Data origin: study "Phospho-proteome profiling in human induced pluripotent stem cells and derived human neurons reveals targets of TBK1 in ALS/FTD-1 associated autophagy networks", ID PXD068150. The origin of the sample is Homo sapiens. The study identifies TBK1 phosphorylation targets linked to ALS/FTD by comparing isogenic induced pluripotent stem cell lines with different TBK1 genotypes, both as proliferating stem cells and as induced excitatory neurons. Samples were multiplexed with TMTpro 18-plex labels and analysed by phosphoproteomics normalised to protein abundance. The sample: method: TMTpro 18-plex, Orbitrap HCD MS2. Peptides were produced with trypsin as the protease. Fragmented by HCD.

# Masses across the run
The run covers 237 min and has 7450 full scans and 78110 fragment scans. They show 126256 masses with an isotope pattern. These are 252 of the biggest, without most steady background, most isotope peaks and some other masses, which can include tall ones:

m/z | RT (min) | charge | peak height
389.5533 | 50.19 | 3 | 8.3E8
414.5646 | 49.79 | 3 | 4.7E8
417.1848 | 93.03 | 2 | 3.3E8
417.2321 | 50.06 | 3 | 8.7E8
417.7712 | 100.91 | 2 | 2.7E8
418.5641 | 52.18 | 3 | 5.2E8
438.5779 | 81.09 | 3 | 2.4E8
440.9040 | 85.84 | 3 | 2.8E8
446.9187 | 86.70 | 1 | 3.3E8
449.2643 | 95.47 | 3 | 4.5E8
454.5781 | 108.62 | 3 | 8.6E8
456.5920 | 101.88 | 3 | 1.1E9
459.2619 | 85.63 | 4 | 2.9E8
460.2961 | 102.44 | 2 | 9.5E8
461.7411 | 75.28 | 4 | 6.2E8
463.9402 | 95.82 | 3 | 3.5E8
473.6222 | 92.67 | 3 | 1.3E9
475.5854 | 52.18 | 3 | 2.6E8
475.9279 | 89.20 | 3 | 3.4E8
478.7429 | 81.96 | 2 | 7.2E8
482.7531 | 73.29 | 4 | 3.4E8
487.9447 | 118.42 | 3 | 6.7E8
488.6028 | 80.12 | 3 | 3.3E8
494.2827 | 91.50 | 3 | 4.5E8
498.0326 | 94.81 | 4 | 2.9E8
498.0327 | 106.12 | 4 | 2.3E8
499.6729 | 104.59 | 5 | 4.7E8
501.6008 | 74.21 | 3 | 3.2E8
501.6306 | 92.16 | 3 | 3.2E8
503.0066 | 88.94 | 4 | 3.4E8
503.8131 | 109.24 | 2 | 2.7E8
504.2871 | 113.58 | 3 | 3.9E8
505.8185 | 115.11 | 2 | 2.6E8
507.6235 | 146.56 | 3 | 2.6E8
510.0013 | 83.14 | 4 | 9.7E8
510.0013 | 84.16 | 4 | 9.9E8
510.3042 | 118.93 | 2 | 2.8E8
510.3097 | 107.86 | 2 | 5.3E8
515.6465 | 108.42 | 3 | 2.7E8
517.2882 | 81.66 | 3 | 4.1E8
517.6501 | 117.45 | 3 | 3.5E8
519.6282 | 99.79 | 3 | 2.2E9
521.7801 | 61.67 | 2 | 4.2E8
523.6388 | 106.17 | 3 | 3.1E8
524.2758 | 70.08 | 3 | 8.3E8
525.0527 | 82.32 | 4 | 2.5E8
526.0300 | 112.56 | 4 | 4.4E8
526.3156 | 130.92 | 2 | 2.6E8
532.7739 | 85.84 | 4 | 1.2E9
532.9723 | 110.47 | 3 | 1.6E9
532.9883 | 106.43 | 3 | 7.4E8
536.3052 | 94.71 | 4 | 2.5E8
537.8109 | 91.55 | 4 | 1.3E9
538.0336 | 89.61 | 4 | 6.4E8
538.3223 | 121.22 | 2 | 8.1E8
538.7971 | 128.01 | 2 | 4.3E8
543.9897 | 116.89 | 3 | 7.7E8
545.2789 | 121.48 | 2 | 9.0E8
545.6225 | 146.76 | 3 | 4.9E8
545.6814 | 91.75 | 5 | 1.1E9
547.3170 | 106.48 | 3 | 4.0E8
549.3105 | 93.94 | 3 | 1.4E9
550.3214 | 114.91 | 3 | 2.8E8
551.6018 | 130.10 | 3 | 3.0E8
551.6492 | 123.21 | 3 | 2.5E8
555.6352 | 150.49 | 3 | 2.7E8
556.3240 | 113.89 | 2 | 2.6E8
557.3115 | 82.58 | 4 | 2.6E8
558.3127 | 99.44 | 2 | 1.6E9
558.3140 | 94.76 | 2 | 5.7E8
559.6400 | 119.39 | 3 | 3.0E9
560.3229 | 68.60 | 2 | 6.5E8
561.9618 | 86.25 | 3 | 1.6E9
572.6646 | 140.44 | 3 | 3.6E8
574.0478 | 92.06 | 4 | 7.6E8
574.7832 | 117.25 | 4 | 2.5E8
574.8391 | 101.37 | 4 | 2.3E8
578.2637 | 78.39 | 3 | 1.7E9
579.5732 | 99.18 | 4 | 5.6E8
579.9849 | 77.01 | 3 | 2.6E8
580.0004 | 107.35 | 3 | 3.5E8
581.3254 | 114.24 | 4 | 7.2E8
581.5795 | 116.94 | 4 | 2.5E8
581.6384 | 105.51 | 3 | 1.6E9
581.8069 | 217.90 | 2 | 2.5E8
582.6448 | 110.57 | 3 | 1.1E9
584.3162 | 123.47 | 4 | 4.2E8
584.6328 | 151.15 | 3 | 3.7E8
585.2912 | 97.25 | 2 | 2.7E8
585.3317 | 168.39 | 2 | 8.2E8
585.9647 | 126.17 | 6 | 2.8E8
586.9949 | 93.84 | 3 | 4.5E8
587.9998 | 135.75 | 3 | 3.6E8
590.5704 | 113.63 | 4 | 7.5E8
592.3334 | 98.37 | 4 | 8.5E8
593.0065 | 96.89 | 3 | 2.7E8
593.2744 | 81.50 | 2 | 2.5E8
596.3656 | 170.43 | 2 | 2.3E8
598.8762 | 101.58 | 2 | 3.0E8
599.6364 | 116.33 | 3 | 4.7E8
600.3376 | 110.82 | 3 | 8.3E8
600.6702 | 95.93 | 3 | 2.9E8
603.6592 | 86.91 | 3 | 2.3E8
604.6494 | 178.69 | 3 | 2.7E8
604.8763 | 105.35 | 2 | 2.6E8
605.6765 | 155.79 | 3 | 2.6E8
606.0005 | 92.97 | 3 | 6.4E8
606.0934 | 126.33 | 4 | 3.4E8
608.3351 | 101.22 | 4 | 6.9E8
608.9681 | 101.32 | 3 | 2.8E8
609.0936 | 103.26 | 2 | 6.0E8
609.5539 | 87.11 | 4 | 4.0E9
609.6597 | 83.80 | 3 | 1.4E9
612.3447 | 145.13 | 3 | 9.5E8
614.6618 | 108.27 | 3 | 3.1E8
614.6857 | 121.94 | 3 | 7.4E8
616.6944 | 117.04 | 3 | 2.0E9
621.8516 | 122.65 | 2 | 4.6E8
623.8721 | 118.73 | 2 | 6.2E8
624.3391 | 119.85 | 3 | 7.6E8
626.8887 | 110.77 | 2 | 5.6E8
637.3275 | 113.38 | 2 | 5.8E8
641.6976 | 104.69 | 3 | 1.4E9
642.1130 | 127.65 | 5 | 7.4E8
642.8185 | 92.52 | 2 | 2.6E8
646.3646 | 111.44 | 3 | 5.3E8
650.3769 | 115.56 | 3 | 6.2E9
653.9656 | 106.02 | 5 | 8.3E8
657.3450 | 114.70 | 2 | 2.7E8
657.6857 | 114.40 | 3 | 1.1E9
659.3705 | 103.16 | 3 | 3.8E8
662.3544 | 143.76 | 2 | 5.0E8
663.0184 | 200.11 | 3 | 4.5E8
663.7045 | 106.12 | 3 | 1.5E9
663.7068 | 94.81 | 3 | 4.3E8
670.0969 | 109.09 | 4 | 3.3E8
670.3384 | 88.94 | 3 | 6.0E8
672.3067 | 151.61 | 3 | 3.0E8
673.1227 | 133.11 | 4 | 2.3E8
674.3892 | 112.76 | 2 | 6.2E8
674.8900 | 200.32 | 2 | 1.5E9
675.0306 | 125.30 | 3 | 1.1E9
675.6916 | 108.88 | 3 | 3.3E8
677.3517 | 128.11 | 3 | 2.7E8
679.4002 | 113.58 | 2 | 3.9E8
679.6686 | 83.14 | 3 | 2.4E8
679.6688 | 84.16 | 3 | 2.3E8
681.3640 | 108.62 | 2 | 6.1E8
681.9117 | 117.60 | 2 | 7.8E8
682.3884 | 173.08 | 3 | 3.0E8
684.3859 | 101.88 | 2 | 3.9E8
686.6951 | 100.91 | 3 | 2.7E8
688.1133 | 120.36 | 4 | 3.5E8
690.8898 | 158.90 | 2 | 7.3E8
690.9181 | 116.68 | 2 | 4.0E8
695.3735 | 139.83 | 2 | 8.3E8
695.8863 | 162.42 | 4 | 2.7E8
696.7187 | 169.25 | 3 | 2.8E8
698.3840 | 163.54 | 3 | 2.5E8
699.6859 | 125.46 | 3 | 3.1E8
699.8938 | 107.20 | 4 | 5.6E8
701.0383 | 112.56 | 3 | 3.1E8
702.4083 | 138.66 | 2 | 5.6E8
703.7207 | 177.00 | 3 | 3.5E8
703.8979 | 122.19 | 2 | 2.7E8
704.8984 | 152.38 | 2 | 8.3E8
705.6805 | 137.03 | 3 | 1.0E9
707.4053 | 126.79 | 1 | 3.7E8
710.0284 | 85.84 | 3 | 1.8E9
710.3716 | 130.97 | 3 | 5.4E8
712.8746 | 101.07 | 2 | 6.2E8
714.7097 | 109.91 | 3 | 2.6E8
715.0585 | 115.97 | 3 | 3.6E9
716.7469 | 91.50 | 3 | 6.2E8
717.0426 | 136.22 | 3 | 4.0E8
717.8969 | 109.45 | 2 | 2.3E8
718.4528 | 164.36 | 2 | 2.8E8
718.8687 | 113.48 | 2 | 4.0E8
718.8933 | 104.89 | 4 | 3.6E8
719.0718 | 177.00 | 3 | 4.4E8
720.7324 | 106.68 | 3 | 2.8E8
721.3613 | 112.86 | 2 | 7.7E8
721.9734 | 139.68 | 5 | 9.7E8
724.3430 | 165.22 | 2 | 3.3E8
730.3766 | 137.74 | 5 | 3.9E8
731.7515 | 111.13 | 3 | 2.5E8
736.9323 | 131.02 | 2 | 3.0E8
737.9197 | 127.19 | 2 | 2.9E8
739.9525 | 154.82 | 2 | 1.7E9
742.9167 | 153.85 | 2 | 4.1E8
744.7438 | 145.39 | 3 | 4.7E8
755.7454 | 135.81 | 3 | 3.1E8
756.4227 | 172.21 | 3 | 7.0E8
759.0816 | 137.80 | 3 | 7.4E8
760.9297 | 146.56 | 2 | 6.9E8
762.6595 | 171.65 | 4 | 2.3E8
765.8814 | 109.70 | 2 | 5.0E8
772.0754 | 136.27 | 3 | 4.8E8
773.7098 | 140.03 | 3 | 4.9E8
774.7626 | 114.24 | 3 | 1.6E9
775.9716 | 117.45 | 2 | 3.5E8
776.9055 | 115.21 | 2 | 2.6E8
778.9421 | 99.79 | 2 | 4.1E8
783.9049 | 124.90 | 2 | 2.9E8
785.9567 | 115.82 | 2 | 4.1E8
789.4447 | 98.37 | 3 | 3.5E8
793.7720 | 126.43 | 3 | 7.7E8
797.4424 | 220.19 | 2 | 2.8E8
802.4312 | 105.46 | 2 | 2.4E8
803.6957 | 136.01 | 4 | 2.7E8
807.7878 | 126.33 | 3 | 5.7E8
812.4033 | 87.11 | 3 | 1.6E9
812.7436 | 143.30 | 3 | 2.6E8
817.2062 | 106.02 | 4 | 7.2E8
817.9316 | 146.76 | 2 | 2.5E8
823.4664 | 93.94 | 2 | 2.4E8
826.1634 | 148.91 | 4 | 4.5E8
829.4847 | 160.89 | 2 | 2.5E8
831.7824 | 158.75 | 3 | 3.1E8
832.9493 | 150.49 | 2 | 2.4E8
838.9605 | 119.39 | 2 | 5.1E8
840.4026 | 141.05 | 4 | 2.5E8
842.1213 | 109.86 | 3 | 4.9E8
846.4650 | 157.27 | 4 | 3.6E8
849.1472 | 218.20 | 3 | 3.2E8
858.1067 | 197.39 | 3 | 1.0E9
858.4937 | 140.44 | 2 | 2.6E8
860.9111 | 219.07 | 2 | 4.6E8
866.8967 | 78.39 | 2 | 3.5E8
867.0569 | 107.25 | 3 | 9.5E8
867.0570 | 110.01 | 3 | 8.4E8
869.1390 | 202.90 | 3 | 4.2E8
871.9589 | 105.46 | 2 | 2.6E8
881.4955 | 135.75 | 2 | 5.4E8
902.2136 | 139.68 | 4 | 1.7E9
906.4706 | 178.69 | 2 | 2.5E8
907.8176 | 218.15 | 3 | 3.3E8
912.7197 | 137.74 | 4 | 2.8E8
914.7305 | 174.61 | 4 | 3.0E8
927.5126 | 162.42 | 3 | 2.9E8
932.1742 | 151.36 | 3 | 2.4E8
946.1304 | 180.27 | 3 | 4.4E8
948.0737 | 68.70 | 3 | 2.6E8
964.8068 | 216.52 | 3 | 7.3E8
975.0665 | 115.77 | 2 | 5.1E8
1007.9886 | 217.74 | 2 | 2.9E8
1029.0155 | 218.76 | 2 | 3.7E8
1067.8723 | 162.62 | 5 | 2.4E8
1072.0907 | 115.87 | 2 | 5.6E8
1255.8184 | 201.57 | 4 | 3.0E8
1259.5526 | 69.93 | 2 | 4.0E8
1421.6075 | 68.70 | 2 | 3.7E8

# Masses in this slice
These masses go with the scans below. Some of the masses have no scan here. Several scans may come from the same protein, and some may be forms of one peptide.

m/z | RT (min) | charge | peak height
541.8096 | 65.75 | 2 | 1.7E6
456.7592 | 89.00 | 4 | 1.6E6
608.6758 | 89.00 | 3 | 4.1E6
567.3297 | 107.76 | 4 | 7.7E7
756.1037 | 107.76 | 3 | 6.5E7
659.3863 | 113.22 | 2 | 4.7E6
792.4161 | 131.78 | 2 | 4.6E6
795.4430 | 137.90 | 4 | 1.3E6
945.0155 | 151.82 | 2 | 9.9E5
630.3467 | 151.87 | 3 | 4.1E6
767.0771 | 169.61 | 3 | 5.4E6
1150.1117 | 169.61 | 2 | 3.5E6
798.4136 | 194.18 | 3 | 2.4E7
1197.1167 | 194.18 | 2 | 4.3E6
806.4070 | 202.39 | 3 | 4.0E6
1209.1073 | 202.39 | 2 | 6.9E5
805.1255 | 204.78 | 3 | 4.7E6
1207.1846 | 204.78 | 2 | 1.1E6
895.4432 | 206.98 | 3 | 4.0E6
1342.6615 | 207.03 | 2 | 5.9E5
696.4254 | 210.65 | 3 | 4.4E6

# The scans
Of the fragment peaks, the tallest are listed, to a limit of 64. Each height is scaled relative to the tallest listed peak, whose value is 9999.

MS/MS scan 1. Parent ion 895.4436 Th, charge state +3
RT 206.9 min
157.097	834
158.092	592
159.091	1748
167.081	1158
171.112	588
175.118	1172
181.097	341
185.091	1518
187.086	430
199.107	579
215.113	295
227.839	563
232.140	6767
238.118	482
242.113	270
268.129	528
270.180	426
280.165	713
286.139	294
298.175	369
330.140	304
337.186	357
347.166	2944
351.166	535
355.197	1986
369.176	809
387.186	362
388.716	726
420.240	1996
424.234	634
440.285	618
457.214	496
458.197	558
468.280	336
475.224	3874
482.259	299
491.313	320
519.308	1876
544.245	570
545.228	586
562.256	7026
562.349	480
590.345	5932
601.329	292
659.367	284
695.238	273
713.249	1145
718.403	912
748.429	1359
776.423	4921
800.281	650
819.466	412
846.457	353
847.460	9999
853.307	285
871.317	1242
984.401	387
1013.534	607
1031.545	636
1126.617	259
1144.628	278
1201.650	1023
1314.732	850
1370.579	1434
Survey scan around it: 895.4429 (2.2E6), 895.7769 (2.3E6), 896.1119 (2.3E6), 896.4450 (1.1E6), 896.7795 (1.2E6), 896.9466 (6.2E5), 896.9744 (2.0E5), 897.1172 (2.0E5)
Peak assignments:
y1: 175.118
y2: 232.140
y3: 347.166
y4: 475.224
y4^2+: 238.118
y5: 562.256
y6: 713.249
y7: 800.281
y8: 871.317
y9: 984.401
y13: 1370.579
b1: 420.240
b2: 519.308
b3: 590.345
b4: 776.423
b5: 847.460
b7: 1031.545
b8: 1144.628
b9: 1201.650
b10: 1314.732
y1-NH3: 158.092
y2-NH3: 215.113
y3-NH3: 330.140
y4-H2O: 457.214
y4-NH3: 458.197
y5-H2O: 544.245
y5-NH3: 545.228
y6-H2O: 695.238
y8-H2O: 853.307
b7-H2O: 1013.534
b8-H2O: 1126.617
a2: 491.313
a3: 562.349
a4: 748.429
a5: 819.466
int(PS-CO): 157.097
int(PS-H2O): 167.081
int(VA): 171.112
int(PT-H2O): 181.097
int(PS): 185.091
int(PT): 199.107
int(PTS-H2O): 268.129
int(PSI-H2O): 280.165
int(PTS): 286.139
int(PSI): 298.175
int(PSIG): 355.197
int(PTST): 387.186
int(PSIGL): 468.280
imm W: 159.091
Possible identities:
1. (+304.21)-DVAWAPSIGLPTSTIASC(+47.98)SQDGR [90%]
From: Protein SEC13 homolog (SEC13, P55735)

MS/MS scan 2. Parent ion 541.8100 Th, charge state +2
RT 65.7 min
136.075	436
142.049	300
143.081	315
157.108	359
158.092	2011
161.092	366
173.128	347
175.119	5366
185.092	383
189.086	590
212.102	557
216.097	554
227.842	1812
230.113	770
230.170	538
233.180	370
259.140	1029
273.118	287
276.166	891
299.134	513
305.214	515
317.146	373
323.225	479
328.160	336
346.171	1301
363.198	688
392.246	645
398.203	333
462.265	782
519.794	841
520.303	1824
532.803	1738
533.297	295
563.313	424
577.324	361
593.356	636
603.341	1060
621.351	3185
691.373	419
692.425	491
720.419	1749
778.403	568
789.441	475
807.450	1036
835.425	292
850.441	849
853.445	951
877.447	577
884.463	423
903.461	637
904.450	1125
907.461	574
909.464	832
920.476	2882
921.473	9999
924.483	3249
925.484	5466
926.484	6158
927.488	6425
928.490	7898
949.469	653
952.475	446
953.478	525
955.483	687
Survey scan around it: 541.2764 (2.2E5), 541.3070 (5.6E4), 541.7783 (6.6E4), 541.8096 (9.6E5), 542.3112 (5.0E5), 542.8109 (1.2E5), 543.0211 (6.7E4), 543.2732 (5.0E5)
Peak assignments:
y1: 175.119
y2: 276.166
y3: 363.198
y4: 462.265
y5: 563.313
y6: 691.373
b1: 392.246
b2: 520.303
b3: 621.351
b4: 720.419
b5: 807.450
y1-H2O: 157.108
y1-NH3: 158.092
y2-NH3: 259.140
y3-NH3: 346.171
b3-H2O: 603.341
b5-H2O: 789.441
a3: 593.356
a4: 692.425
precursor-H2O^2+: 532.803
precursor-NH3^2+: 533.297
cleaved tag: 305.214
Possible identities:
1. (+304.21)-SQTVSTR [99%]
From: Recombining binding protein suppressor of hairless-like protein (RBPJL, Q9UBG7) (or a close relative)

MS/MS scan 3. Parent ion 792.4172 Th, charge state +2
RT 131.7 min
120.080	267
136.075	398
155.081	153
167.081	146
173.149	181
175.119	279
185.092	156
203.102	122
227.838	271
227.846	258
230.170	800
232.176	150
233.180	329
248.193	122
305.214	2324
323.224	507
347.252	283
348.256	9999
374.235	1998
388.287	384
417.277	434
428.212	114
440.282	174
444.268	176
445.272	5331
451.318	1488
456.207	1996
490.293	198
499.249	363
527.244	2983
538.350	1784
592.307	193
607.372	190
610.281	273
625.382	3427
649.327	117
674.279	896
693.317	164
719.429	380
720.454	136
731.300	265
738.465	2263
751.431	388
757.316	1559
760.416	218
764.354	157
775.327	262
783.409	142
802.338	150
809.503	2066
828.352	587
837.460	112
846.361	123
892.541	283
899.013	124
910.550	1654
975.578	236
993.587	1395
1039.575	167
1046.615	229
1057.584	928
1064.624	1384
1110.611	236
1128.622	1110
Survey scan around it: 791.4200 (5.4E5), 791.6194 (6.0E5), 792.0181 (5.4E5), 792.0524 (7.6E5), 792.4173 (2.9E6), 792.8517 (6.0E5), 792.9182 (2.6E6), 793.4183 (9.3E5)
Peak assignments:
y1: 451.318
y2: 538.350
y3: 625.382
y4: 738.465
y5: 809.503
y6: 910.550
y7: 1057.584
y8: 1128.622
b1: 456.207
b2: 527.244
b3: 674.279
b4: 775.327
b5: 846.361
y3-H2O: 607.372
y4-H2O: 720.454
y6-H2O: 892.541
y7-CH4SO: 993.587
y7-H2O: 1039.575
y8-CH4SO: 1064.624
y8-H2O: 1110.611
b3-CH4SO: 610.281
b4-H2O: 757.316
b5-H2O: 828.352
a1: 428.212
a2: 499.249
precursor-CH4SO^2+: 760.416
precursor-H2O^2+: 783.409
cleaved tag: 305.214
Possible identities:
1. (+304.21)-C(+47.98)AM(+15.99)TALSSK(+304.21) [90%]
From: T-complex protein 1 subunit eta (CCT7, Q99832)

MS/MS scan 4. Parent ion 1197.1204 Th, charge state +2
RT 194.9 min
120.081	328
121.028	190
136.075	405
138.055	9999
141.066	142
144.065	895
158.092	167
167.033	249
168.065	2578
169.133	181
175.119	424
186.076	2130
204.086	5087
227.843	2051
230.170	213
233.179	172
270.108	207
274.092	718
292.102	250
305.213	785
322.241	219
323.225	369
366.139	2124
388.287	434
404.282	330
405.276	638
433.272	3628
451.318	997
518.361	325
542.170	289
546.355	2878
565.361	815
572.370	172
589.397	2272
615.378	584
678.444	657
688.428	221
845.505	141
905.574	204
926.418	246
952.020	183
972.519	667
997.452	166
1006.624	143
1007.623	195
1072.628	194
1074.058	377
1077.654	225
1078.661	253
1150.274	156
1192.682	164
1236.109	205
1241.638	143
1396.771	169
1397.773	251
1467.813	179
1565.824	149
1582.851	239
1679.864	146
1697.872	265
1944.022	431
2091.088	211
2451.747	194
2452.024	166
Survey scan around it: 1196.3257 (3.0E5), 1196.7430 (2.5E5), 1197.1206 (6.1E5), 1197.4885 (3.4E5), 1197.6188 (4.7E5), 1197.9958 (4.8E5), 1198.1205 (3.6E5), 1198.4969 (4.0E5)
Peak assignments:
y1: 451.318
y2: 565.361
y3: 678.444
y5: 905.574
y6: 1006.624
y7: 1077.654
y8: 1192.682
y10: 1396.771
y11: 1467.813
b1: 433.272
b2: 546.355
b5: 926.418
b6: 997.452
y13-NH3: 1679.864
a1: 405.276
a2: 518.361
imm F: 120.081
cleaved tag: 305.213
y7 iso1: 1078.661
y10 iso1: 1397.773
Possible identities:
1. (+304.21)-QLC(+47.98)DNAGFDATNILNK(+304.21) [85%]
2. something unlisted [15%]
From: T-complex protein 1 subunit eta (CCT7, Q99832)

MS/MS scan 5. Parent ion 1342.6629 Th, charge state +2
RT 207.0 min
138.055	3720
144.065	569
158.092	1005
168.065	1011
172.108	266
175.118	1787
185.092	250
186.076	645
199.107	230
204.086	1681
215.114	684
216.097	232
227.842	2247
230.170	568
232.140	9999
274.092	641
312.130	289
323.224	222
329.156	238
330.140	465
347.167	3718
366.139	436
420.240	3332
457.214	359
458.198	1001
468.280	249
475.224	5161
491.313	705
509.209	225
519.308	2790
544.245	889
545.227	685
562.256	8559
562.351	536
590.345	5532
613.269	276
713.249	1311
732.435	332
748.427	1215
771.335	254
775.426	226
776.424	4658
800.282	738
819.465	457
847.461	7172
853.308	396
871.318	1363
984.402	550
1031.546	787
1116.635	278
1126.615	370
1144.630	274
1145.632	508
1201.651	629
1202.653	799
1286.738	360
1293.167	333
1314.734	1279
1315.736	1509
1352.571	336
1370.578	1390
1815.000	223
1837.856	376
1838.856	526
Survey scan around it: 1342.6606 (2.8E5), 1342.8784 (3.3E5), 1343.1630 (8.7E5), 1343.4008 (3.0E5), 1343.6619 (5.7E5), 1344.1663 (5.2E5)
The same neutral mass as scan 1, in a different charge state and at about the same time. Recurring here: scan 1's y3, y4, y5, y6, y7, y8, y9 and y13.
Peak assignments:
y1: 175.118
y2: 232.140
y3: 347.167
y4: 475.224
y5: 562.256
y6: 713.249
y7: 800.282
y8: 871.318
y9: 984.402
y13: 1370.578
y18: 1837.856
b1: 420.240
b2: 519.308
b3: 590.345
b4: 776.424
b5: 847.461
b7: 1031.546
b8: 1144.630
b9: 1201.651
b10: 1314.734
y1-NH3: 158.092
y2-NH3: 215.114
y3-H2O: 329.156
y3-NH3: 330.140
y4-H2O: 457.214
y4-NH3: 458.198
y5-H2O: 544.245
y5-NH3: 545.227
y8-H2O: 853.308
y13-H2O: 1352.571
b8-H2O: 1126.615
a2: 491.313
a3: 562.351
a4: 748.427
a5: 819.465
a8: 1116.635
a10: 1286.738
int(PS): 185.092
int(PT): 199.107
int(SQ): 216.097
int(PSIGL): 468.280
b9 iso1: 1202.653
b10 iso1: 1315.736
y18 iso1: 1838.856
Possible identities:
1. (+304.21)-DVAWAPSIGLPTSTIASC(+47.98)SQDGR [90%]
From: Protein SEC13 homolog (SEC13, P55735)

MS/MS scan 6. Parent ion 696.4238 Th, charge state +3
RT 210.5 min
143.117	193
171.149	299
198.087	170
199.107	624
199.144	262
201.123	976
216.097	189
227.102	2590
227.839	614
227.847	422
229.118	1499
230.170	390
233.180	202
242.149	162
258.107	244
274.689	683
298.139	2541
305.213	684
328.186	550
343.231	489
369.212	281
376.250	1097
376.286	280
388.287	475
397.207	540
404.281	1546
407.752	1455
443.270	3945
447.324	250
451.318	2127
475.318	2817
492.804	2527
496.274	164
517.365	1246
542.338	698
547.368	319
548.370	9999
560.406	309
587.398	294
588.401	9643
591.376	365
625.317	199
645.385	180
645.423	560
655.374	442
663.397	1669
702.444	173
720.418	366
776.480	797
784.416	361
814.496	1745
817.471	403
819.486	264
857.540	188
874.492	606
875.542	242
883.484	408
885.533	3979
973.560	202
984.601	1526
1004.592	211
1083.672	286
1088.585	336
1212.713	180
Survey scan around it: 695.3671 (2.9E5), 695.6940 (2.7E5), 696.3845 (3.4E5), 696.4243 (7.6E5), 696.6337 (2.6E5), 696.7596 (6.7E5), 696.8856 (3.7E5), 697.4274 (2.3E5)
Peak assignments:
y1: 451.318
y2: 548.370
y2^2+: 274.689
y3: 663.397
y4: 776.480
y5: 875.542
y6: 1004.592
b1: 376.250
b2: 475.318
b3: 588.401
b5: 814.496
b6: 885.533
b7: 984.601
b8: 1083.672
b9: 1212.713
y3-H2O: 645.385
y5-H2O: 857.540
a2: 447.324
a3: 560.406
int(VV-CO): 171.149
int(PE-CO): 199.107
int(VV): 199.144
int(VE-CO): 201.123
int(PE): 227.102
int(VE): 229.118
int(PEA): 298.139
int(VVE): 328.186
int(PEAV): 397.207
int(PEAVV): 496.274
int(PEAVVE): 625.317
cleaved tag: 305.213
Possible identities:
1. (+304.21)-AVIPEAVVEVLDPK(+304.21) [99%]
From: Protein arginine N-methyltransferase 3 (PRMT3, O60678)
Likely interfering peptide: (+304.21)-VIQGDGVDINTLQEIVEGM(+15.99)K(+304.21), charge 4, m/z 696.38; its peaks: b2 517.365, b3 645.423, y3 655.374, b4 702.444, y4 784.416, b5 817.471, b6 874.492, y5 883.484, b7 973.560, b8 1088.585

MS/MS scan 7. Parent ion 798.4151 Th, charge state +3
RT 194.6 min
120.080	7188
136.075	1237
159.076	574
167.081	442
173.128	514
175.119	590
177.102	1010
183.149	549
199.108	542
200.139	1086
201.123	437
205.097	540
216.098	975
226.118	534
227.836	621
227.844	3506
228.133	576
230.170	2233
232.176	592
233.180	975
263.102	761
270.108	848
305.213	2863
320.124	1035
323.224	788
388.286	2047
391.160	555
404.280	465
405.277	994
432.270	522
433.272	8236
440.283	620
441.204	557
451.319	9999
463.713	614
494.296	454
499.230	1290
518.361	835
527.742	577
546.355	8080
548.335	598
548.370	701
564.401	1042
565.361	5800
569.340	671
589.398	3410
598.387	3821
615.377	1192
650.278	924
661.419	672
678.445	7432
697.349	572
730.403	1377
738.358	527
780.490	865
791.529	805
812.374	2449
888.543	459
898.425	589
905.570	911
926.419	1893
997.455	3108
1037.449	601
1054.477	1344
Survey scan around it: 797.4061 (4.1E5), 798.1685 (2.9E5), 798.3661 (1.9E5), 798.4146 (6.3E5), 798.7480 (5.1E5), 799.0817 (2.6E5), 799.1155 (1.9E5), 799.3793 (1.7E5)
The same neutral mass as scan 4, in a different charge state and at about the same time. Recurring here: that scan's b1, b2, b5, b6, y1, y2, y3 and y5.
Peak assignments:
y1: 451.319
y2: 565.361
y3: 678.445
y4: 791.529
y5: 905.570
b1: 433.272
b2: 546.355
b3: 697.349
b4: 812.374
b5: 926.419
b6: 997.455
b7: 1054.477
y2-NH3: 548.335
y3-NH3: 661.419
y5-NH3: 888.543
b7-NH3: 1037.449
a1: 405.277
a2: 518.361
a5: 898.425
int(GF-CO): 177.102
int(NI-CO): 200.139
int(GF): 205.097
int(TN): 216.098
int(NI): 228.133
int(FD): 263.102
int(GFD): 320.124
int(AGFD): 391.160
imm F: 120.080
cleaved tag: 305.213
Possible identities:
1. (+304.21)-QLC(+47.98)DNAGFDATNILNK(+304.21) [90%]
From: T-complex protein 1 subunit eta (CCT7, Q99832)

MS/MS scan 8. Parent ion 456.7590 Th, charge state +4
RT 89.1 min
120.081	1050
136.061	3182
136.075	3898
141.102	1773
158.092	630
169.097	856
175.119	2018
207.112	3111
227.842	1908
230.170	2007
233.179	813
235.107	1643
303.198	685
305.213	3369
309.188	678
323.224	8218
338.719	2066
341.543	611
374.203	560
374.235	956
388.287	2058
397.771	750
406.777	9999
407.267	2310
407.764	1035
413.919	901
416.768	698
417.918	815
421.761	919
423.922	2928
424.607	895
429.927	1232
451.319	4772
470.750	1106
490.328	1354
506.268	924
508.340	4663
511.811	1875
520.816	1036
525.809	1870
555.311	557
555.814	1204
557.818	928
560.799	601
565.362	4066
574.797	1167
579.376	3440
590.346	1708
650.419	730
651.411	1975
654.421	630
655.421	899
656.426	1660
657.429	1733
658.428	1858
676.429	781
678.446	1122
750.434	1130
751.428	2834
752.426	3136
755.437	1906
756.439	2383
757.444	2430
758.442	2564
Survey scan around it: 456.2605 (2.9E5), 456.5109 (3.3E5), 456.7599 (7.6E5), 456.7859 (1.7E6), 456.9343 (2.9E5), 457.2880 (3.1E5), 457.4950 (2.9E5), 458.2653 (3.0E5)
Peak assignments:
y1: 451.319
y2: 508.340
y3: 579.376
y4: 676.429
y4^2+: 338.719
b5^2+: 470.750
b6^2+: 506.268
b7^2+: 574.797
y2-H2O: 490.328
b5-H3PO4^2+: 421.761
b7-H3PO4^2+: 525.809
cleaved tag: 305.213
Possible identities:
1. (+304.21)-RLS(+79.97)AQAHPAGK(+304.21) [99%]
From: Autophagy-related protein 2 homolog A (ATG2A, Q2TAZ0)

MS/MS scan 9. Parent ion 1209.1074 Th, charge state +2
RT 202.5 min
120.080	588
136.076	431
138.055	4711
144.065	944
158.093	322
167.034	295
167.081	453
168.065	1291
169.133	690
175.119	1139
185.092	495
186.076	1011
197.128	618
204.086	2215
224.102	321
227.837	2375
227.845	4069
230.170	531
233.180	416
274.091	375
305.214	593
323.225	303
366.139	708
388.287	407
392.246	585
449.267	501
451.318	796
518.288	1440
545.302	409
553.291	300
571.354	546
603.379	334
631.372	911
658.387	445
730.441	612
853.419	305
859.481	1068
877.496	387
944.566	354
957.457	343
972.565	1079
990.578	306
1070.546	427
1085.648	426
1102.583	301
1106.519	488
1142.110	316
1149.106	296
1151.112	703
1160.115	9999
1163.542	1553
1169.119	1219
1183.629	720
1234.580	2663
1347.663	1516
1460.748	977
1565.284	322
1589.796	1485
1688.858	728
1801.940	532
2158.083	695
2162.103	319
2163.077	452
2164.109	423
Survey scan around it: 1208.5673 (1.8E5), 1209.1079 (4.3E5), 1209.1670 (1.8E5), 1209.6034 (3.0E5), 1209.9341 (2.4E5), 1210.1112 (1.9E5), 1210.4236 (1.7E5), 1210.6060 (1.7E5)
Peak assignments:
y1: 175.119
y5: 571.354
y6: 658.387
y11: 1106.519
y12: 1163.542
y13: 1234.580
y14: 1347.663
y15: 1460.748
y16: 1589.796
y17: 1688.858
y18: 1801.940
b1: 392.246
b2: 449.267
b6: 957.457
b7: 1070.546
b8: 1183.629
y1-NH3: 158.093
b3-H3PO4: 518.288
b4-H3PO4: 631.372
b5-H3PO4: 730.441
b6-H3PO4: 859.481
b7-H3PO4: 972.565
b8-H3PO4: 1085.648
precursor-H3PO4^2+: 1160.115
int(SP-H2O): 167.081
int(PV-CO): 169.133
int(SP): 185.092
int(PV): 197.128
cleaved tag: 305.214
Possible identities:
1. (+304.21)-SGS(+79.97)IVELIAGGGSSC(+57.02)SPVLSR [99%]
From: Huntingtin (HTT, P42858)

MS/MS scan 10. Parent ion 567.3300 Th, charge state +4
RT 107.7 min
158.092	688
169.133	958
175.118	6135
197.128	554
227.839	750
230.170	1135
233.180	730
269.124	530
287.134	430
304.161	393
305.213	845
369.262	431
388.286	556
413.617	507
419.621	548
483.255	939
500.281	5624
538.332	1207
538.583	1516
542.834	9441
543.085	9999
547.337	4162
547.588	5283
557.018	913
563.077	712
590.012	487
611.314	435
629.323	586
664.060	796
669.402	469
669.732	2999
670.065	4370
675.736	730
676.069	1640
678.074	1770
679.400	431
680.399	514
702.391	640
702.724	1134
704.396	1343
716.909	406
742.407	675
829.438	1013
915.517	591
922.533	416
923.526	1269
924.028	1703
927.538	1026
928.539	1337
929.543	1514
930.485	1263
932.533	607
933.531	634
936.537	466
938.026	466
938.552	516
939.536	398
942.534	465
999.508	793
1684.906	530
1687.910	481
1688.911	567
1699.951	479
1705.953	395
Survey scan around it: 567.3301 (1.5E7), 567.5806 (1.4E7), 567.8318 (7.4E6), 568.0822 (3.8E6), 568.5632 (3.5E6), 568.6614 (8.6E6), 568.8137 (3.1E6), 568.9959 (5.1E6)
Peak assignments:
y1: 175.118
y2: 304.161
y4: 500.281
y5: 629.323
y6: 742.407
y7: 829.438
y8: 930.485
b1^2+: 369.262
b8^2+: 932.533
y1-NH3: 158.092
y2-NH3: 287.134
y4-NH3: 483.255
y5-H2O: 611.314
y9-H3PO4: 999.508
b8-H2O^2+: 923.526
b8-NH3^2+: 924.028
precursor-H3PO4^4+: 542.834
precursor-NH3^4+: 563.077
cleaved tag: 305.213
precursor-H3PO4^4+ iso1: 543.085
Possible identities:
1. (+304.21)-K(+304.21)K(+304.21)S(+79.97)TSLEPVER [95%]
From: Actin filament-associated protein 1-like 2 (AFAP1L2, Q8N4X5)

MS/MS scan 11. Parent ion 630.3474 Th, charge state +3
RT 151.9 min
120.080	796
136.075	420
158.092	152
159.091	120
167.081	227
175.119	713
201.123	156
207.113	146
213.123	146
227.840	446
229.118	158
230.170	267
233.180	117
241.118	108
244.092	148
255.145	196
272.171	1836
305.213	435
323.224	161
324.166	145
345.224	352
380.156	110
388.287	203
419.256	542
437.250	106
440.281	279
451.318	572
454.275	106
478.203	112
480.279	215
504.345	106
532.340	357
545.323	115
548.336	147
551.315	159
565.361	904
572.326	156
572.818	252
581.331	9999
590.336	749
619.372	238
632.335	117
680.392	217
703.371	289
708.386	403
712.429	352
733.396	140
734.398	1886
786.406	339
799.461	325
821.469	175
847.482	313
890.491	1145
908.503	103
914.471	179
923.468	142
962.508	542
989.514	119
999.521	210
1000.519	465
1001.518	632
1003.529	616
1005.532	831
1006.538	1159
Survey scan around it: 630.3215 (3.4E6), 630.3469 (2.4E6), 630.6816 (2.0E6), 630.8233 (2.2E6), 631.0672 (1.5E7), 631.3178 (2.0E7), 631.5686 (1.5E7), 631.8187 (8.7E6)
Peak assignments:
y1: 451.318
y2: 565.361
y3: 712.429
y4: 799.461
b1: 419.256
b2: 532.340
b3: 619.372
b4: 734.398
b5: 847.482
b6: 962.508
y2-NH3: 548.336
a2: 504.345
imm F: 120.080
cleaved tag: 305.213
Possible identities:
1. (+304.21)-NLSDIDQSFNK(+304.21) [99%]
From: Serine-protein kinase ATM (ATM, Q13315)

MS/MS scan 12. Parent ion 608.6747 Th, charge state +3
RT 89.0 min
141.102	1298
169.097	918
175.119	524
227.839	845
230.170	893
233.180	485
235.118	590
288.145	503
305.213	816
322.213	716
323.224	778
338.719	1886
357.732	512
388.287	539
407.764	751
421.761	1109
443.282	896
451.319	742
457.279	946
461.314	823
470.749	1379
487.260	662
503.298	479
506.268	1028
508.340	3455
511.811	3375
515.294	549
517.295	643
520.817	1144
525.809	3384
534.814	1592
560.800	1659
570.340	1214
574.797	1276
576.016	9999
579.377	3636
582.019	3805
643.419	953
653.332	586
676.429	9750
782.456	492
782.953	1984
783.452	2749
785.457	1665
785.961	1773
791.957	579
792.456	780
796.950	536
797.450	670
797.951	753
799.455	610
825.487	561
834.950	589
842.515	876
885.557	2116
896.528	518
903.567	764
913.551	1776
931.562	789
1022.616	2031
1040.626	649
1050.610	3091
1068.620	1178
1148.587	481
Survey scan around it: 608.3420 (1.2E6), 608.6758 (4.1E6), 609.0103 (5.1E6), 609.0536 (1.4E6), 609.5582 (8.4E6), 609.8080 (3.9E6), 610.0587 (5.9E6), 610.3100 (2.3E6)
Same neutral mass as scan 8, at another charge and at about the same time. Shared peaks include scan 8's b5^2+, b6^2+, b7^2+, y1, y2, y3, y4 and y4^2+.
Peak assignments:
y1: 451.319
y2: 508.340
y3: 579.377
y4: 676.429
y4^2+: 338.719
b1: 461.314
b5^2+: 470.749
b6^2+: 506.268
b7: 1148.587
b7^2+: 574.797
b3-H3PO4: 643.419
b3-H3PO4^2+: 322.213
b4-H3PO4^2+: 357.732
b5-H3PO4: 842.515
b5-H3PO4^2+: 421.761
b6-H3PO4: 913.551
b6-H3PO4^2+: 457.279
b7-H3PO4: 1050.610
b7-H3PO4^2+: 525.809
precursor-H3PO4^3+: 576.016
int(PA-CO): 141.102
int(PA): 169.097
int(HP): 235.118
cleaved tag: 305.213
Possible identities:
1. (+304.21)-RLS(+79.97)AQAHPAGK(+304.21) [99%]
From: Autophagy-related protein 2 homolog A (ATG2A, Q2TAZ0)

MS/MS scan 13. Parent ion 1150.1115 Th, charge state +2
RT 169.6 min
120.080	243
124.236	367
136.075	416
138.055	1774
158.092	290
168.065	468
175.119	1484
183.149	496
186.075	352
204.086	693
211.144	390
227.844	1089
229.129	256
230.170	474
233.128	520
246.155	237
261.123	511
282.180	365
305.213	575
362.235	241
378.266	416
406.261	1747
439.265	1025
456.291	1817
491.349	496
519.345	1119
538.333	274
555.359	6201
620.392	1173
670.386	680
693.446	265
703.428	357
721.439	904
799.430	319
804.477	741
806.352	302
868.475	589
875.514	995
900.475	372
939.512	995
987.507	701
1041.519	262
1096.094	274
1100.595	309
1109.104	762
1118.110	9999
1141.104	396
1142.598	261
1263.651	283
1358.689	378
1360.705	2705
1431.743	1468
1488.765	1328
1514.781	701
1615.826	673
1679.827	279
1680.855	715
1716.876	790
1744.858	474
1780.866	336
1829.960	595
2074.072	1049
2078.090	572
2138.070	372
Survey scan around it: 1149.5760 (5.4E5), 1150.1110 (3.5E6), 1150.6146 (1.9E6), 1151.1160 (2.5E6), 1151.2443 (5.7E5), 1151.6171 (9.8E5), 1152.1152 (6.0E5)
Peak assignments:
y1: 175.119
y2: 246.155
y4: 456.291
y5: 555.359
y6: 670.386
y7: 799.430
y8: 900.475
y9: 987.507
y10: 1100.595
y11: 1263.651
y12: 1360.705
y13: 1431.743
y15: 1679.827
y16: 1780.866
b1: 406.261
b2: 519.345
b3: 620.392
b4: 721.439
b5: 868.475
b6: 939.512
b13: 1744.858
y1-NH3: 158.092
y2-NH3: 229.129
y4-NH3: 439.265
y5-NH3: 538.333
y14-CH4SO: 1514.781
y15-CH4SO: 1615.826
y16-CH4SO: 1716.876
y17-CH4SO: 1829.960
b4-H2O: 703.428
b5-CH4SO: 804.477
b6-CH4SO: 875.514
b13-CH4SO: 1680.855
a1: 378.266
a2: 491.349
a4: 693.446
precursor-CH4SO^2+: 1118.110
precursor-H2O^2+: 1141.104
int(PL-CO): 183.149
int(PL): 211.144
int(PY-CO): 233.128
int(PY): 261.123
int(PLA): 282.180
imm Y: 136.075
cleaved tag: 305.213
Possible identities:
1. (+304.21)-TLTTM(+15.99)APYLSTEDVPLAR [99%]
From: Importin-4 (IPO4, Q8TEX9)

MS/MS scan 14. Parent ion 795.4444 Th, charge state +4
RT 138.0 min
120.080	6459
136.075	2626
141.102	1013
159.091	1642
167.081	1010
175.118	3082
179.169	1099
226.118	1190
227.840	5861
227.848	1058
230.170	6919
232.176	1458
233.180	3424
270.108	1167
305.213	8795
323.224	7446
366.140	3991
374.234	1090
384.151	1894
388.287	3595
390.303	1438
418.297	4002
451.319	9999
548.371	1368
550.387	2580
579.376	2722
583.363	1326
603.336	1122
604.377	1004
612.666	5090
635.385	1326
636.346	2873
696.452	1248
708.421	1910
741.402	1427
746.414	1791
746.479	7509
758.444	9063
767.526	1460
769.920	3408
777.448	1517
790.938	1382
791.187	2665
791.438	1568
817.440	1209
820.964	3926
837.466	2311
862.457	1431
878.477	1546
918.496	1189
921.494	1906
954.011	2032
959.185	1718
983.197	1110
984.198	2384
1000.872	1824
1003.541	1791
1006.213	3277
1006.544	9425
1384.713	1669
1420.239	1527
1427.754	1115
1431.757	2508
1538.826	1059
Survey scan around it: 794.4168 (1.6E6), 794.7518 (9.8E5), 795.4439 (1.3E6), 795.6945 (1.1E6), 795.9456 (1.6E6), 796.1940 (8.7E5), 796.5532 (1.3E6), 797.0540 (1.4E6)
Peak assignments:
y1: 451.319
y2: 579.376
y3: 708.421
y4: 837.466
y5^2+: 635.385
y8^2+: 820.964
y9^2+: 878.477
b1: 418.297
b2: 604.377
b4^2+: 583.363
b7: 1538.826
b7^2+: 769.920
b9^2+: 862.457
a1: 390.303
precursor-H2O^4+: 790.938
precursor-NH3^4+: 791.187
imm W: 159.091
cleaved tag: 305.213
precursor-NH3^4+ iso1: 791.438
Possible identities:
1. (+304.21)-LWK(+304.21)EEEDGQWK(+304.21)EEQK(+304.21) [99%]
From: Protein SEC13 homolog (SEC13, P55735)

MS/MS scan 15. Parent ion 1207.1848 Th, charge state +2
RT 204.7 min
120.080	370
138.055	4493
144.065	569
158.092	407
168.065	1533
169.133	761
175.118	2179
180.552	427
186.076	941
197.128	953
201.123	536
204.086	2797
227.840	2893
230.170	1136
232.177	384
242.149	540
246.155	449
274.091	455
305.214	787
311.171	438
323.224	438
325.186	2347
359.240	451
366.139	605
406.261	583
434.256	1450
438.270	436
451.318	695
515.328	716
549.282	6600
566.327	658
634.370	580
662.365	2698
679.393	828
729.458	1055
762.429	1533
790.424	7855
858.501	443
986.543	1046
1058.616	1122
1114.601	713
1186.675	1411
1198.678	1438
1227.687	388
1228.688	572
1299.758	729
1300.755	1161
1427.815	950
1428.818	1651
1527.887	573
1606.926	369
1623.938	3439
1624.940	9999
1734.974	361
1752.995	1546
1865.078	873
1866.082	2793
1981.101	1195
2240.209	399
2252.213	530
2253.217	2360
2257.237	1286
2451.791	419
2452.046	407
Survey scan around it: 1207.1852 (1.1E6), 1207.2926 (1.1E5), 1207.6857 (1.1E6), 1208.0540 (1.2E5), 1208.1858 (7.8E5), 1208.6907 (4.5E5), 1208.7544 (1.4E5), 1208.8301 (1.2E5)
Peak assignments:
y1: 175.118
y2: 246.155
y3: 359.240
y5: 515.328
y7: 729.458
y8: 858.501
y10: 1058.616
y11: 1186.675
y12: 1299.758
y13: 1427.815
y15: 1623.938
y17: 1865.078
b1: 434.256
b2: 549.282
b3: 662.365
b4: 790.424
b6: 986.543
b7: 1114.601
b8: 1227.687
y1-NH3: 158.092
y16-NH3: 1734.974
a1: 406.261
a3: 634.370
a4: 762.429
int(PV-CO): 169.133
int(PV): 197.128
int(SL): 201.123
int(LQ): 242.149
int(QPV): 325.186
int(LQPV): 438.270
int(PVQIQ): 566.327
cleaved tag: 305.214
b8 iso1: 1228.688
y12 iso1: 1300.755
Possible identities:
1. (+304.21)-EDLQPVQIQSLETLGVLAR [99%]
From: Importin-4 (IPO4, Q8TEX9)

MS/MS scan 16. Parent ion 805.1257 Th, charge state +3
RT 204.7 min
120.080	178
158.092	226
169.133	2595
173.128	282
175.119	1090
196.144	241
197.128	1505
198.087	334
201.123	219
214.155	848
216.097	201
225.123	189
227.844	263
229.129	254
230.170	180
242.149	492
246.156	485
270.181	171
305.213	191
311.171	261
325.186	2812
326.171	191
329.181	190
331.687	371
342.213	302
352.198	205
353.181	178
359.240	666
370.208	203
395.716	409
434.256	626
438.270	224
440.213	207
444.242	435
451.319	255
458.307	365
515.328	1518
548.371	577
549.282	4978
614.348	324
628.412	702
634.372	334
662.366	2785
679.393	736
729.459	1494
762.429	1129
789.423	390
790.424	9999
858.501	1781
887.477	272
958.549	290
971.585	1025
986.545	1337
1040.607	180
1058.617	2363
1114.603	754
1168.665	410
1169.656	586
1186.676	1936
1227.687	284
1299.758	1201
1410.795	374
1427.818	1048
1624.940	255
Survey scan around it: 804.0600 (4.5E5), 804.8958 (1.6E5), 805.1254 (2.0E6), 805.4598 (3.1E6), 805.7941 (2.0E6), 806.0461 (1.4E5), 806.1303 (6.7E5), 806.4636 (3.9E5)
The same neutral mass as scan 15, at another charge and at about the same time. The peaks in common include that scan's y3, y5, y7, y8, y10, y11, y12 and y13.
Peak assignments:
y1: 175.119
y2: 246.156
y3: 359.240
y4: 458.307
y5: 515.328
y6: 628.412
y7: 729.459
y8: 858.501
y9: 971.585
y10: 1058.617
y11: 1186.676
y12: 1299.758
y13: 1427.818
b1: 434.256
b2: 549.282
b3: 662.366
b4: 790.424
b5: 887.477
b6: 986.545
b7: 1114.603
b8: 1227.687
y1-NH3: 158.092
y2-NH3: 229.129
y3-NH3: 342.213
y10-H2O: 1040.607
y11-H2O: 1168.665
y11-NH3: 1169.656
y13-NH3: 1410.795
a3: 634.372
a4: 762.429
a6: 958.549
int(PV-CO): 169.133
int(SL-CO): 173.128
int(PV): 197.128
int(QS-H2O): 198.087
int(SL): 201.123
int(LQ-CO): 214.155
int(QS): 216.097
int(LQ): 242.149
int(LGV): 270.181
int(IQS-H2O): 311.171
int(QPV): 325.186
int(IQS): 329.181
int(QIQ): 370.208
int(LQPV): 438.270
cleaved tag: 305.213
Possible identities:
1. (+304.21)-EDLQPVQIQSLETLGVLAR [99%]
From: Importin-4 (IPO4, Q8TEX9)

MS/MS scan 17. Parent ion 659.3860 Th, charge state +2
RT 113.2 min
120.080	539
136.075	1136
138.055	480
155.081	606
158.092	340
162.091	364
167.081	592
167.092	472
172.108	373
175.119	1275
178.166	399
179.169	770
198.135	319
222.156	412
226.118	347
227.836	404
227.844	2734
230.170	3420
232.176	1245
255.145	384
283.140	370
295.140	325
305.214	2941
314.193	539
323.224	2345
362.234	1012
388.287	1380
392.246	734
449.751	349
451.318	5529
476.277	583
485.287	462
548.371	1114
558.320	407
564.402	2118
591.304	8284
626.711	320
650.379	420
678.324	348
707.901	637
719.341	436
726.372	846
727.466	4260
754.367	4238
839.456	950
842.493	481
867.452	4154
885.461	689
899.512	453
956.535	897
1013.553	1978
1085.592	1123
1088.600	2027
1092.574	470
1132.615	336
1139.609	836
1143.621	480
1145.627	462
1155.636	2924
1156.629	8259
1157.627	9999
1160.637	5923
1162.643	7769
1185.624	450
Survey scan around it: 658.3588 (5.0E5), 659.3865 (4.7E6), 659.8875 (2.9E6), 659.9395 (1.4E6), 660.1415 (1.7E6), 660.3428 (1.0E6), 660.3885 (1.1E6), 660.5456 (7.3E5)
Peak assignments:
y1: 451.318
y2: 564.402
y3: 727.466
y4: 842.493
y5: 899.512
y6: 956.535
b1: 362.234
b3: 476.277
b4: 591.304
b5: 754.367
b6: 867.452
a5: 726.372
a6: 839.456
precursor-H2O^2+: 650.379
imm Y: 136.075
cleaved tag: 305.214
Possible identities:
1. (+304.21)-GGGDYLK(+304.21) [99%]
From: 1-acyl-sn-glycerol-3-phosphate acyltransferase alpha (AGPAT1, Q99943)

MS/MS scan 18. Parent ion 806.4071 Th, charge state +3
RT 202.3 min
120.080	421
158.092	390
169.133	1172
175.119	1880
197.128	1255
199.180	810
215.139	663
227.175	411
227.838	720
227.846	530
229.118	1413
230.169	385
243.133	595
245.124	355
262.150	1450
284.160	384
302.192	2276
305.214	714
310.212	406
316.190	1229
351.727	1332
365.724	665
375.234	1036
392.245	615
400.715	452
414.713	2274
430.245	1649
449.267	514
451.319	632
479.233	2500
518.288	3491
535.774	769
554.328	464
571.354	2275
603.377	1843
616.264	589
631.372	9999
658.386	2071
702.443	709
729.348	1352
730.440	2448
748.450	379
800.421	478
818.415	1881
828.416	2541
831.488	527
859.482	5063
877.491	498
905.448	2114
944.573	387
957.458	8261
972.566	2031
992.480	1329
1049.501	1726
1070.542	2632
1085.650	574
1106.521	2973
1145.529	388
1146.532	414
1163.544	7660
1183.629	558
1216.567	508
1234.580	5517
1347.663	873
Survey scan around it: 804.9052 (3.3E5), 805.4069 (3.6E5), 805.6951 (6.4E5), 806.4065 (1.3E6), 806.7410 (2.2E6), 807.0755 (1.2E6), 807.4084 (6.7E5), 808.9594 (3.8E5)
Same neutral mass as scan 9, in a different charge state and at about the same time. Recurring here: scan 9's b8, y1, y5, y6, y11, y12, y13 and y14.
Peak assignments:
y1: 175.119
y2: 262.150
y3: 375.234
y5: 571.354
y6: 658.386
y7: 818.415
y8: 905.448
y9: 992.480
y10: 1049.501
y11: 1106.521
y12: 1163.544
y13: 1234.580
y14: 1347.663
b1: 392.245
b2: 449.267
b3: 616.264
b4: 729.348
b5: 828.416
b6: 957.458
b7: 1070.542
b8: 1183.629
y1-NH3: 158.092
y2-NH3: 245.124
y5-NH3: 554.328
y12-H2O: 1145.529
y13-H2O: 1216.567
b3-H3PO4: 518.288
b4-H3PO4: 631.372
b5-H3PO4: 730.440
b6-H3PO4: 859.482
b7-H3PO4: 972.566
b8-H3PO4: 1085.650
a5: 800.421
int(PV-CO): 169.133
int(PV): 197.128
int(LI-CO): 199.180
int(EL-CO): 215.139
int(LI): 227.175
int(VE): 229.118
int(EL): 243.133
int(SPV): 284.160
int(PVL): 310.212
cleaved tag: 305.214
y12-H2O iso1: 1146.532
Possible identities:
1. (+304.21)-SGS(+79.97)IVELIAGGGSSC(+57.02)SPVLSR [99%]
From: Huntingtin (HTT, P42858)

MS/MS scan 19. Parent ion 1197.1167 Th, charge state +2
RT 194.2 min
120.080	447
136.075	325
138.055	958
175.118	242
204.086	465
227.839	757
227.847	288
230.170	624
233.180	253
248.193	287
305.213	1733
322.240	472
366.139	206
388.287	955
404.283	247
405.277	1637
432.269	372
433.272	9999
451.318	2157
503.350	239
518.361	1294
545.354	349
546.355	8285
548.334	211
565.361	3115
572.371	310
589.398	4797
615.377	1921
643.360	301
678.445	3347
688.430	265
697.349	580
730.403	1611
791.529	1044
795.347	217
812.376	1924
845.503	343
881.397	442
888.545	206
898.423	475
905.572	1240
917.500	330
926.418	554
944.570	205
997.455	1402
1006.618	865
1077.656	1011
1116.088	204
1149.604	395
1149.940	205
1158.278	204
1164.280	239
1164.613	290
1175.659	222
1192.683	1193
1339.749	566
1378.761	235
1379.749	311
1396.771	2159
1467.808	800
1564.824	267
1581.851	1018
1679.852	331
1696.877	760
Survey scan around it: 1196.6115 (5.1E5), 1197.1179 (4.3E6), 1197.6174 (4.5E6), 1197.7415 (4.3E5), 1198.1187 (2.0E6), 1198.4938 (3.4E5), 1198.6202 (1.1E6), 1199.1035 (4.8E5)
Same neutral mass as scan 7, at another charge and at about the same time. Recurring here: scan 7's b4, b5, b6, y1, y2, y3, y4 and y5.
Peak assignments:
y1: 451.318
y2: 565.361
y3: 678.445
y4: 791.529
y5: 905.572
y6: 1006.618
y7: 1077.656
y8: 1192.683
y9: 1339.749
y10: 1396.771
y11: 1467.808
y12: 1581.851
y13: 1696.877
b1: 433.272
b2: 546.355
b3: 697.349
b4: 812.376
b5: 926.418
b6: 997.455
y2-NH3: 548.334
y5-NH3: 888.545
y8-NH3: 1175.659
y10-H2O: 1378.761
y10-NH3: 1379.749
y12-NH3: 1564.824
y13-NH3: 1679.852
b4-NH3: 795.347
a1: 405.277
a2: 518.361
a5: 898.423
imm F: 120.080
cleaved tag: 305.213
Possible identities:
1. (+304.21)-QLC(+47.98)DNAGFDATNILNK(+304.21) [90%]
From: T-complex protein 1 subunit eta (CCT7, Q99832)

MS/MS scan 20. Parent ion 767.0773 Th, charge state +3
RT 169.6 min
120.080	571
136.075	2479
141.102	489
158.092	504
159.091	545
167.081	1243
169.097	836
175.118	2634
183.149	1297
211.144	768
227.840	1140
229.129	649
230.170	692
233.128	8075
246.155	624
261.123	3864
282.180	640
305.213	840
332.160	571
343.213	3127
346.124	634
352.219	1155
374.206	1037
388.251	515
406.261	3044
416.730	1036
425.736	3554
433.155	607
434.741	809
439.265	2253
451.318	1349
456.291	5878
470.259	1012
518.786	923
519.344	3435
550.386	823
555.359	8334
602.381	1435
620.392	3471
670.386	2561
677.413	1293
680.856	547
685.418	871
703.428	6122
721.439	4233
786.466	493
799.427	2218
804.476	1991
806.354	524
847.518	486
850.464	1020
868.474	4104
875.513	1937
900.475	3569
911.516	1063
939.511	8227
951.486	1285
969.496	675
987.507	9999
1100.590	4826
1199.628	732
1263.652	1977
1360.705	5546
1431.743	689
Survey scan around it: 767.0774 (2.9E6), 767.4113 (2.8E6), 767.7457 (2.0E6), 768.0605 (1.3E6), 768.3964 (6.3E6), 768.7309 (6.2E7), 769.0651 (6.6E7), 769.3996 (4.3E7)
The same neutral mass as scan 13, in a different charge state and at about the same time. The peaks in common include that scan's y6, y7, y8, y9, y10, y11, y12 and y13.
Peak assignments:
y1: 175.118
y2: 246.155
y4: 456.291
y5: 555.359
y6: 670.386
y7: 799.427
y8: 900.475
y9: 987.507
y10: 1100.590
y11: 1263.652
y12: 1360.705
y12^2+: 680.856
y13: 1431.743
b1: 406.261
b2: 519.344
b3: 620.392
b4: 721.439
b5: 868.474
b6: 939.511
b8: 1199.628
y1-NH3: 158.092
y2-NH3: 229.129
y4-NH3: 439.265
y9-H2O: 969.496
b3-H2O: 602.381
b4-H2O: 703.428
b5-CH4SO: 804.476
b5-H2O: 850.464
b6-CH4SO: 875.513
a6: 911.516
int(AP-CO): 141.102
int(AP): 169.097
int(PL-CO): 183.149
int(PL): 211.144
int(PY-CO): 233.128
int(PY): 261.123
int(PLA): 282.180
int(APY): 332.160
int(TED): 346.124
int(PYL): 374.206
int(STED): 433.155
imm Y: 136.075
cleaved tag: 305.213
Possible identities:
1. (+304.21)-TLTTM(+15.99)APYLSTEDVPLAR [99%]
From: Importin-4 (IPO4, Q8TEX9)

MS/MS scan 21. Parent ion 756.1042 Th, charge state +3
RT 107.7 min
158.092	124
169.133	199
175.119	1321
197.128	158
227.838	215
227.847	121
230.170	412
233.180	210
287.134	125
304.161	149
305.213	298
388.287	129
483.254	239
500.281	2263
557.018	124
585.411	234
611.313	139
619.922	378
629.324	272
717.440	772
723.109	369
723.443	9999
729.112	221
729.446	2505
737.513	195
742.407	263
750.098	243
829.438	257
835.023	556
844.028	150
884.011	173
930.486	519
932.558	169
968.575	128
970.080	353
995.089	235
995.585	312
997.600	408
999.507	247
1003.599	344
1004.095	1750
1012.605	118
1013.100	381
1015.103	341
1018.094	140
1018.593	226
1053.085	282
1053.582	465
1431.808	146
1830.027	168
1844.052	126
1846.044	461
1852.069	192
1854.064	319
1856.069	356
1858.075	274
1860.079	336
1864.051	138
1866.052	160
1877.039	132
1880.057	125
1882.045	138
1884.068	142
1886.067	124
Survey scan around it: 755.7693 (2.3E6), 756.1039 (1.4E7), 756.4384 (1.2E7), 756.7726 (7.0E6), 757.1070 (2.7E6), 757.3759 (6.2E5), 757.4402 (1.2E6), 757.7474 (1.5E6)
Same neutral mass as scan 10, in a different charge state and at about the same time. The peaks in common include that scan's y1, y2, y4, y5, y6, y7 and y8.
Peak assignments:
y1: 175.119
y2: 304.161
y4: 500.281
y5: 629.324
y6: 742.407
y7: 829.438
y8: 930.486
b1: 737.513
b2^2+: 585.411
b7^2+: 884.011
y1-NH3: 158.092
y2-NH3: 287.134
y4-NH3: 483.254
y5-H2O: 611.313
y9-H3PO4: 999.507
y10-H3PO4: 1431.808
b3-H3PO4^2+: 619.922
b7-H3PO4^2+: 835.023
b8-H2O: 1846.044
b10-H3PO4^2+: 997.600
precursor-H3PO4^3+: 723.443
precursor-H2O^3+: 750.098
int(PV-CO): 169.133
int(PV): 197.128
cleaved tag: 305.213
Possible identities:
1. (+304.21)-K(+304.21)K(+304.21)S(+79.97)TSLEPVER [99%]
From: Actin filament-associated protein 1-like 2 (AFAP1L2, Q8N4X5)

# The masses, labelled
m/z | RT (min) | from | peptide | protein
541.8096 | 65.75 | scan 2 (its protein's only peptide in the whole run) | (+304.21)-SQTVSTR | RBPJL (or a close relative) (rests on one peptide)
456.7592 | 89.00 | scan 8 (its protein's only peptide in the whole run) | (+304.21)-RLS(+79.97)AQAHPAGK(+304.21) | ATG2A (rests on one peptide)
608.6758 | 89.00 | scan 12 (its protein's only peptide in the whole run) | (+304.21)-RLS(+79.97)AQAHPAGK(+304.21) | ATG2A (rests on one peptide)
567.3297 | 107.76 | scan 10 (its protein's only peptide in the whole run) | (+304.21)-K(+304.21)K(+304.21)S(+79.97)TSLEPVER | AFAP1L2 (rests on one peptide)
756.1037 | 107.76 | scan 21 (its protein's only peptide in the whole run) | (+304.21)-K(+304.21)K(+304.21)S(+79.97)TSLEPVER | AFAP1L2 (rests on one peptide)
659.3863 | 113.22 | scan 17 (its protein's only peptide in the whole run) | (+304.21)-GGGDYLK(+304.21) | AGPAT1 (rests on one peptide)
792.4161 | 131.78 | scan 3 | (+304.21)-C(+47.98)AM(+15.99)TALSSK(+304.21) | CCT7
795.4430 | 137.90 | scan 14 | (+304.21)-LWK(+304.21)EEEDGQWK(+304.21)EEQK(+304.21) | SEC13
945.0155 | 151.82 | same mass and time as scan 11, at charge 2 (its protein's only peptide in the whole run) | (+304.21)-NLSDIDQSFNK(+304.21) | ATM (rests on one peptide)
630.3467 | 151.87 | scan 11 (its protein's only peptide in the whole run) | (+304.21)-NLSDIDQSFNK(+304.21) | ATM (rests on one peptide)
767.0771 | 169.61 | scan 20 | (+304.21)-TLTTM(+15.99)APYLSTEDVPLAR | IPO4
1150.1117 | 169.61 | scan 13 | (+304.21)-TLTTM(+15.99)APYLSTEDVPLAR | IPO4
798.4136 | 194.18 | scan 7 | (+304.21)-QLC(+47.98)DNAGFDATNILNK(+304.21) | CCT7
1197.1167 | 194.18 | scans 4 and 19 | (+304.21)-QLC(+47.98)DNAGFDATNILNK(+304.21) | CCT7
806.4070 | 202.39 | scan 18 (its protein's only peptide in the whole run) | (+304.21)-SGS(+79.97)IVELIAGGGSSC(+57.02)SPVLSR | HTT (rests on one peptide)
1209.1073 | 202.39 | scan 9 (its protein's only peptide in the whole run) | (+304.21)-SGS(+79.97)IVELIAGGGSSC(+57.02)SPVLSR | HTT (rests on one peptide)
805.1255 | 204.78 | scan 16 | (+304.21)-EDLQPVQIQSLETLGVLAR | IPO4
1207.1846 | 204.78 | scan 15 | (+304.21)-EDLQPVQIQSLETLGVLAR | IPO4
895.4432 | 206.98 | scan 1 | (+304.21)-DVAWAPSIGLPTSTIASC(+47.98)SQDGR | SEC13
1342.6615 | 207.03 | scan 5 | (+304.21)-DVAWAPSIGLPTSTIASC(+47.98)SQDGR | SEC13
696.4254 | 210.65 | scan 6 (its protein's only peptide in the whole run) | (+304.21)-AVIPEAVVEVLDPK(+304.21) | PRMT3 (rests on one peptide)

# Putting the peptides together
- Scans 1, 5 and 14: 2 peptides of Protein SEC13 homolog (SEC13, P55735). These scans cover residues 193-207 and 217-239 of its 322 residues.
- Scans 3, 4, 7 and 19: 2 peptides of T-complex protein 1 subunit eta (CCT7, Q99832). These scans cover residues 158-166 and 448-463 of its 543 residues.
- Scans 13, 15, 16 and 20: 2 peptides of Importin-4 (IPO4, Q8TEX9). These scans cover residues 183-200 and 535-553 of its 1081 residues.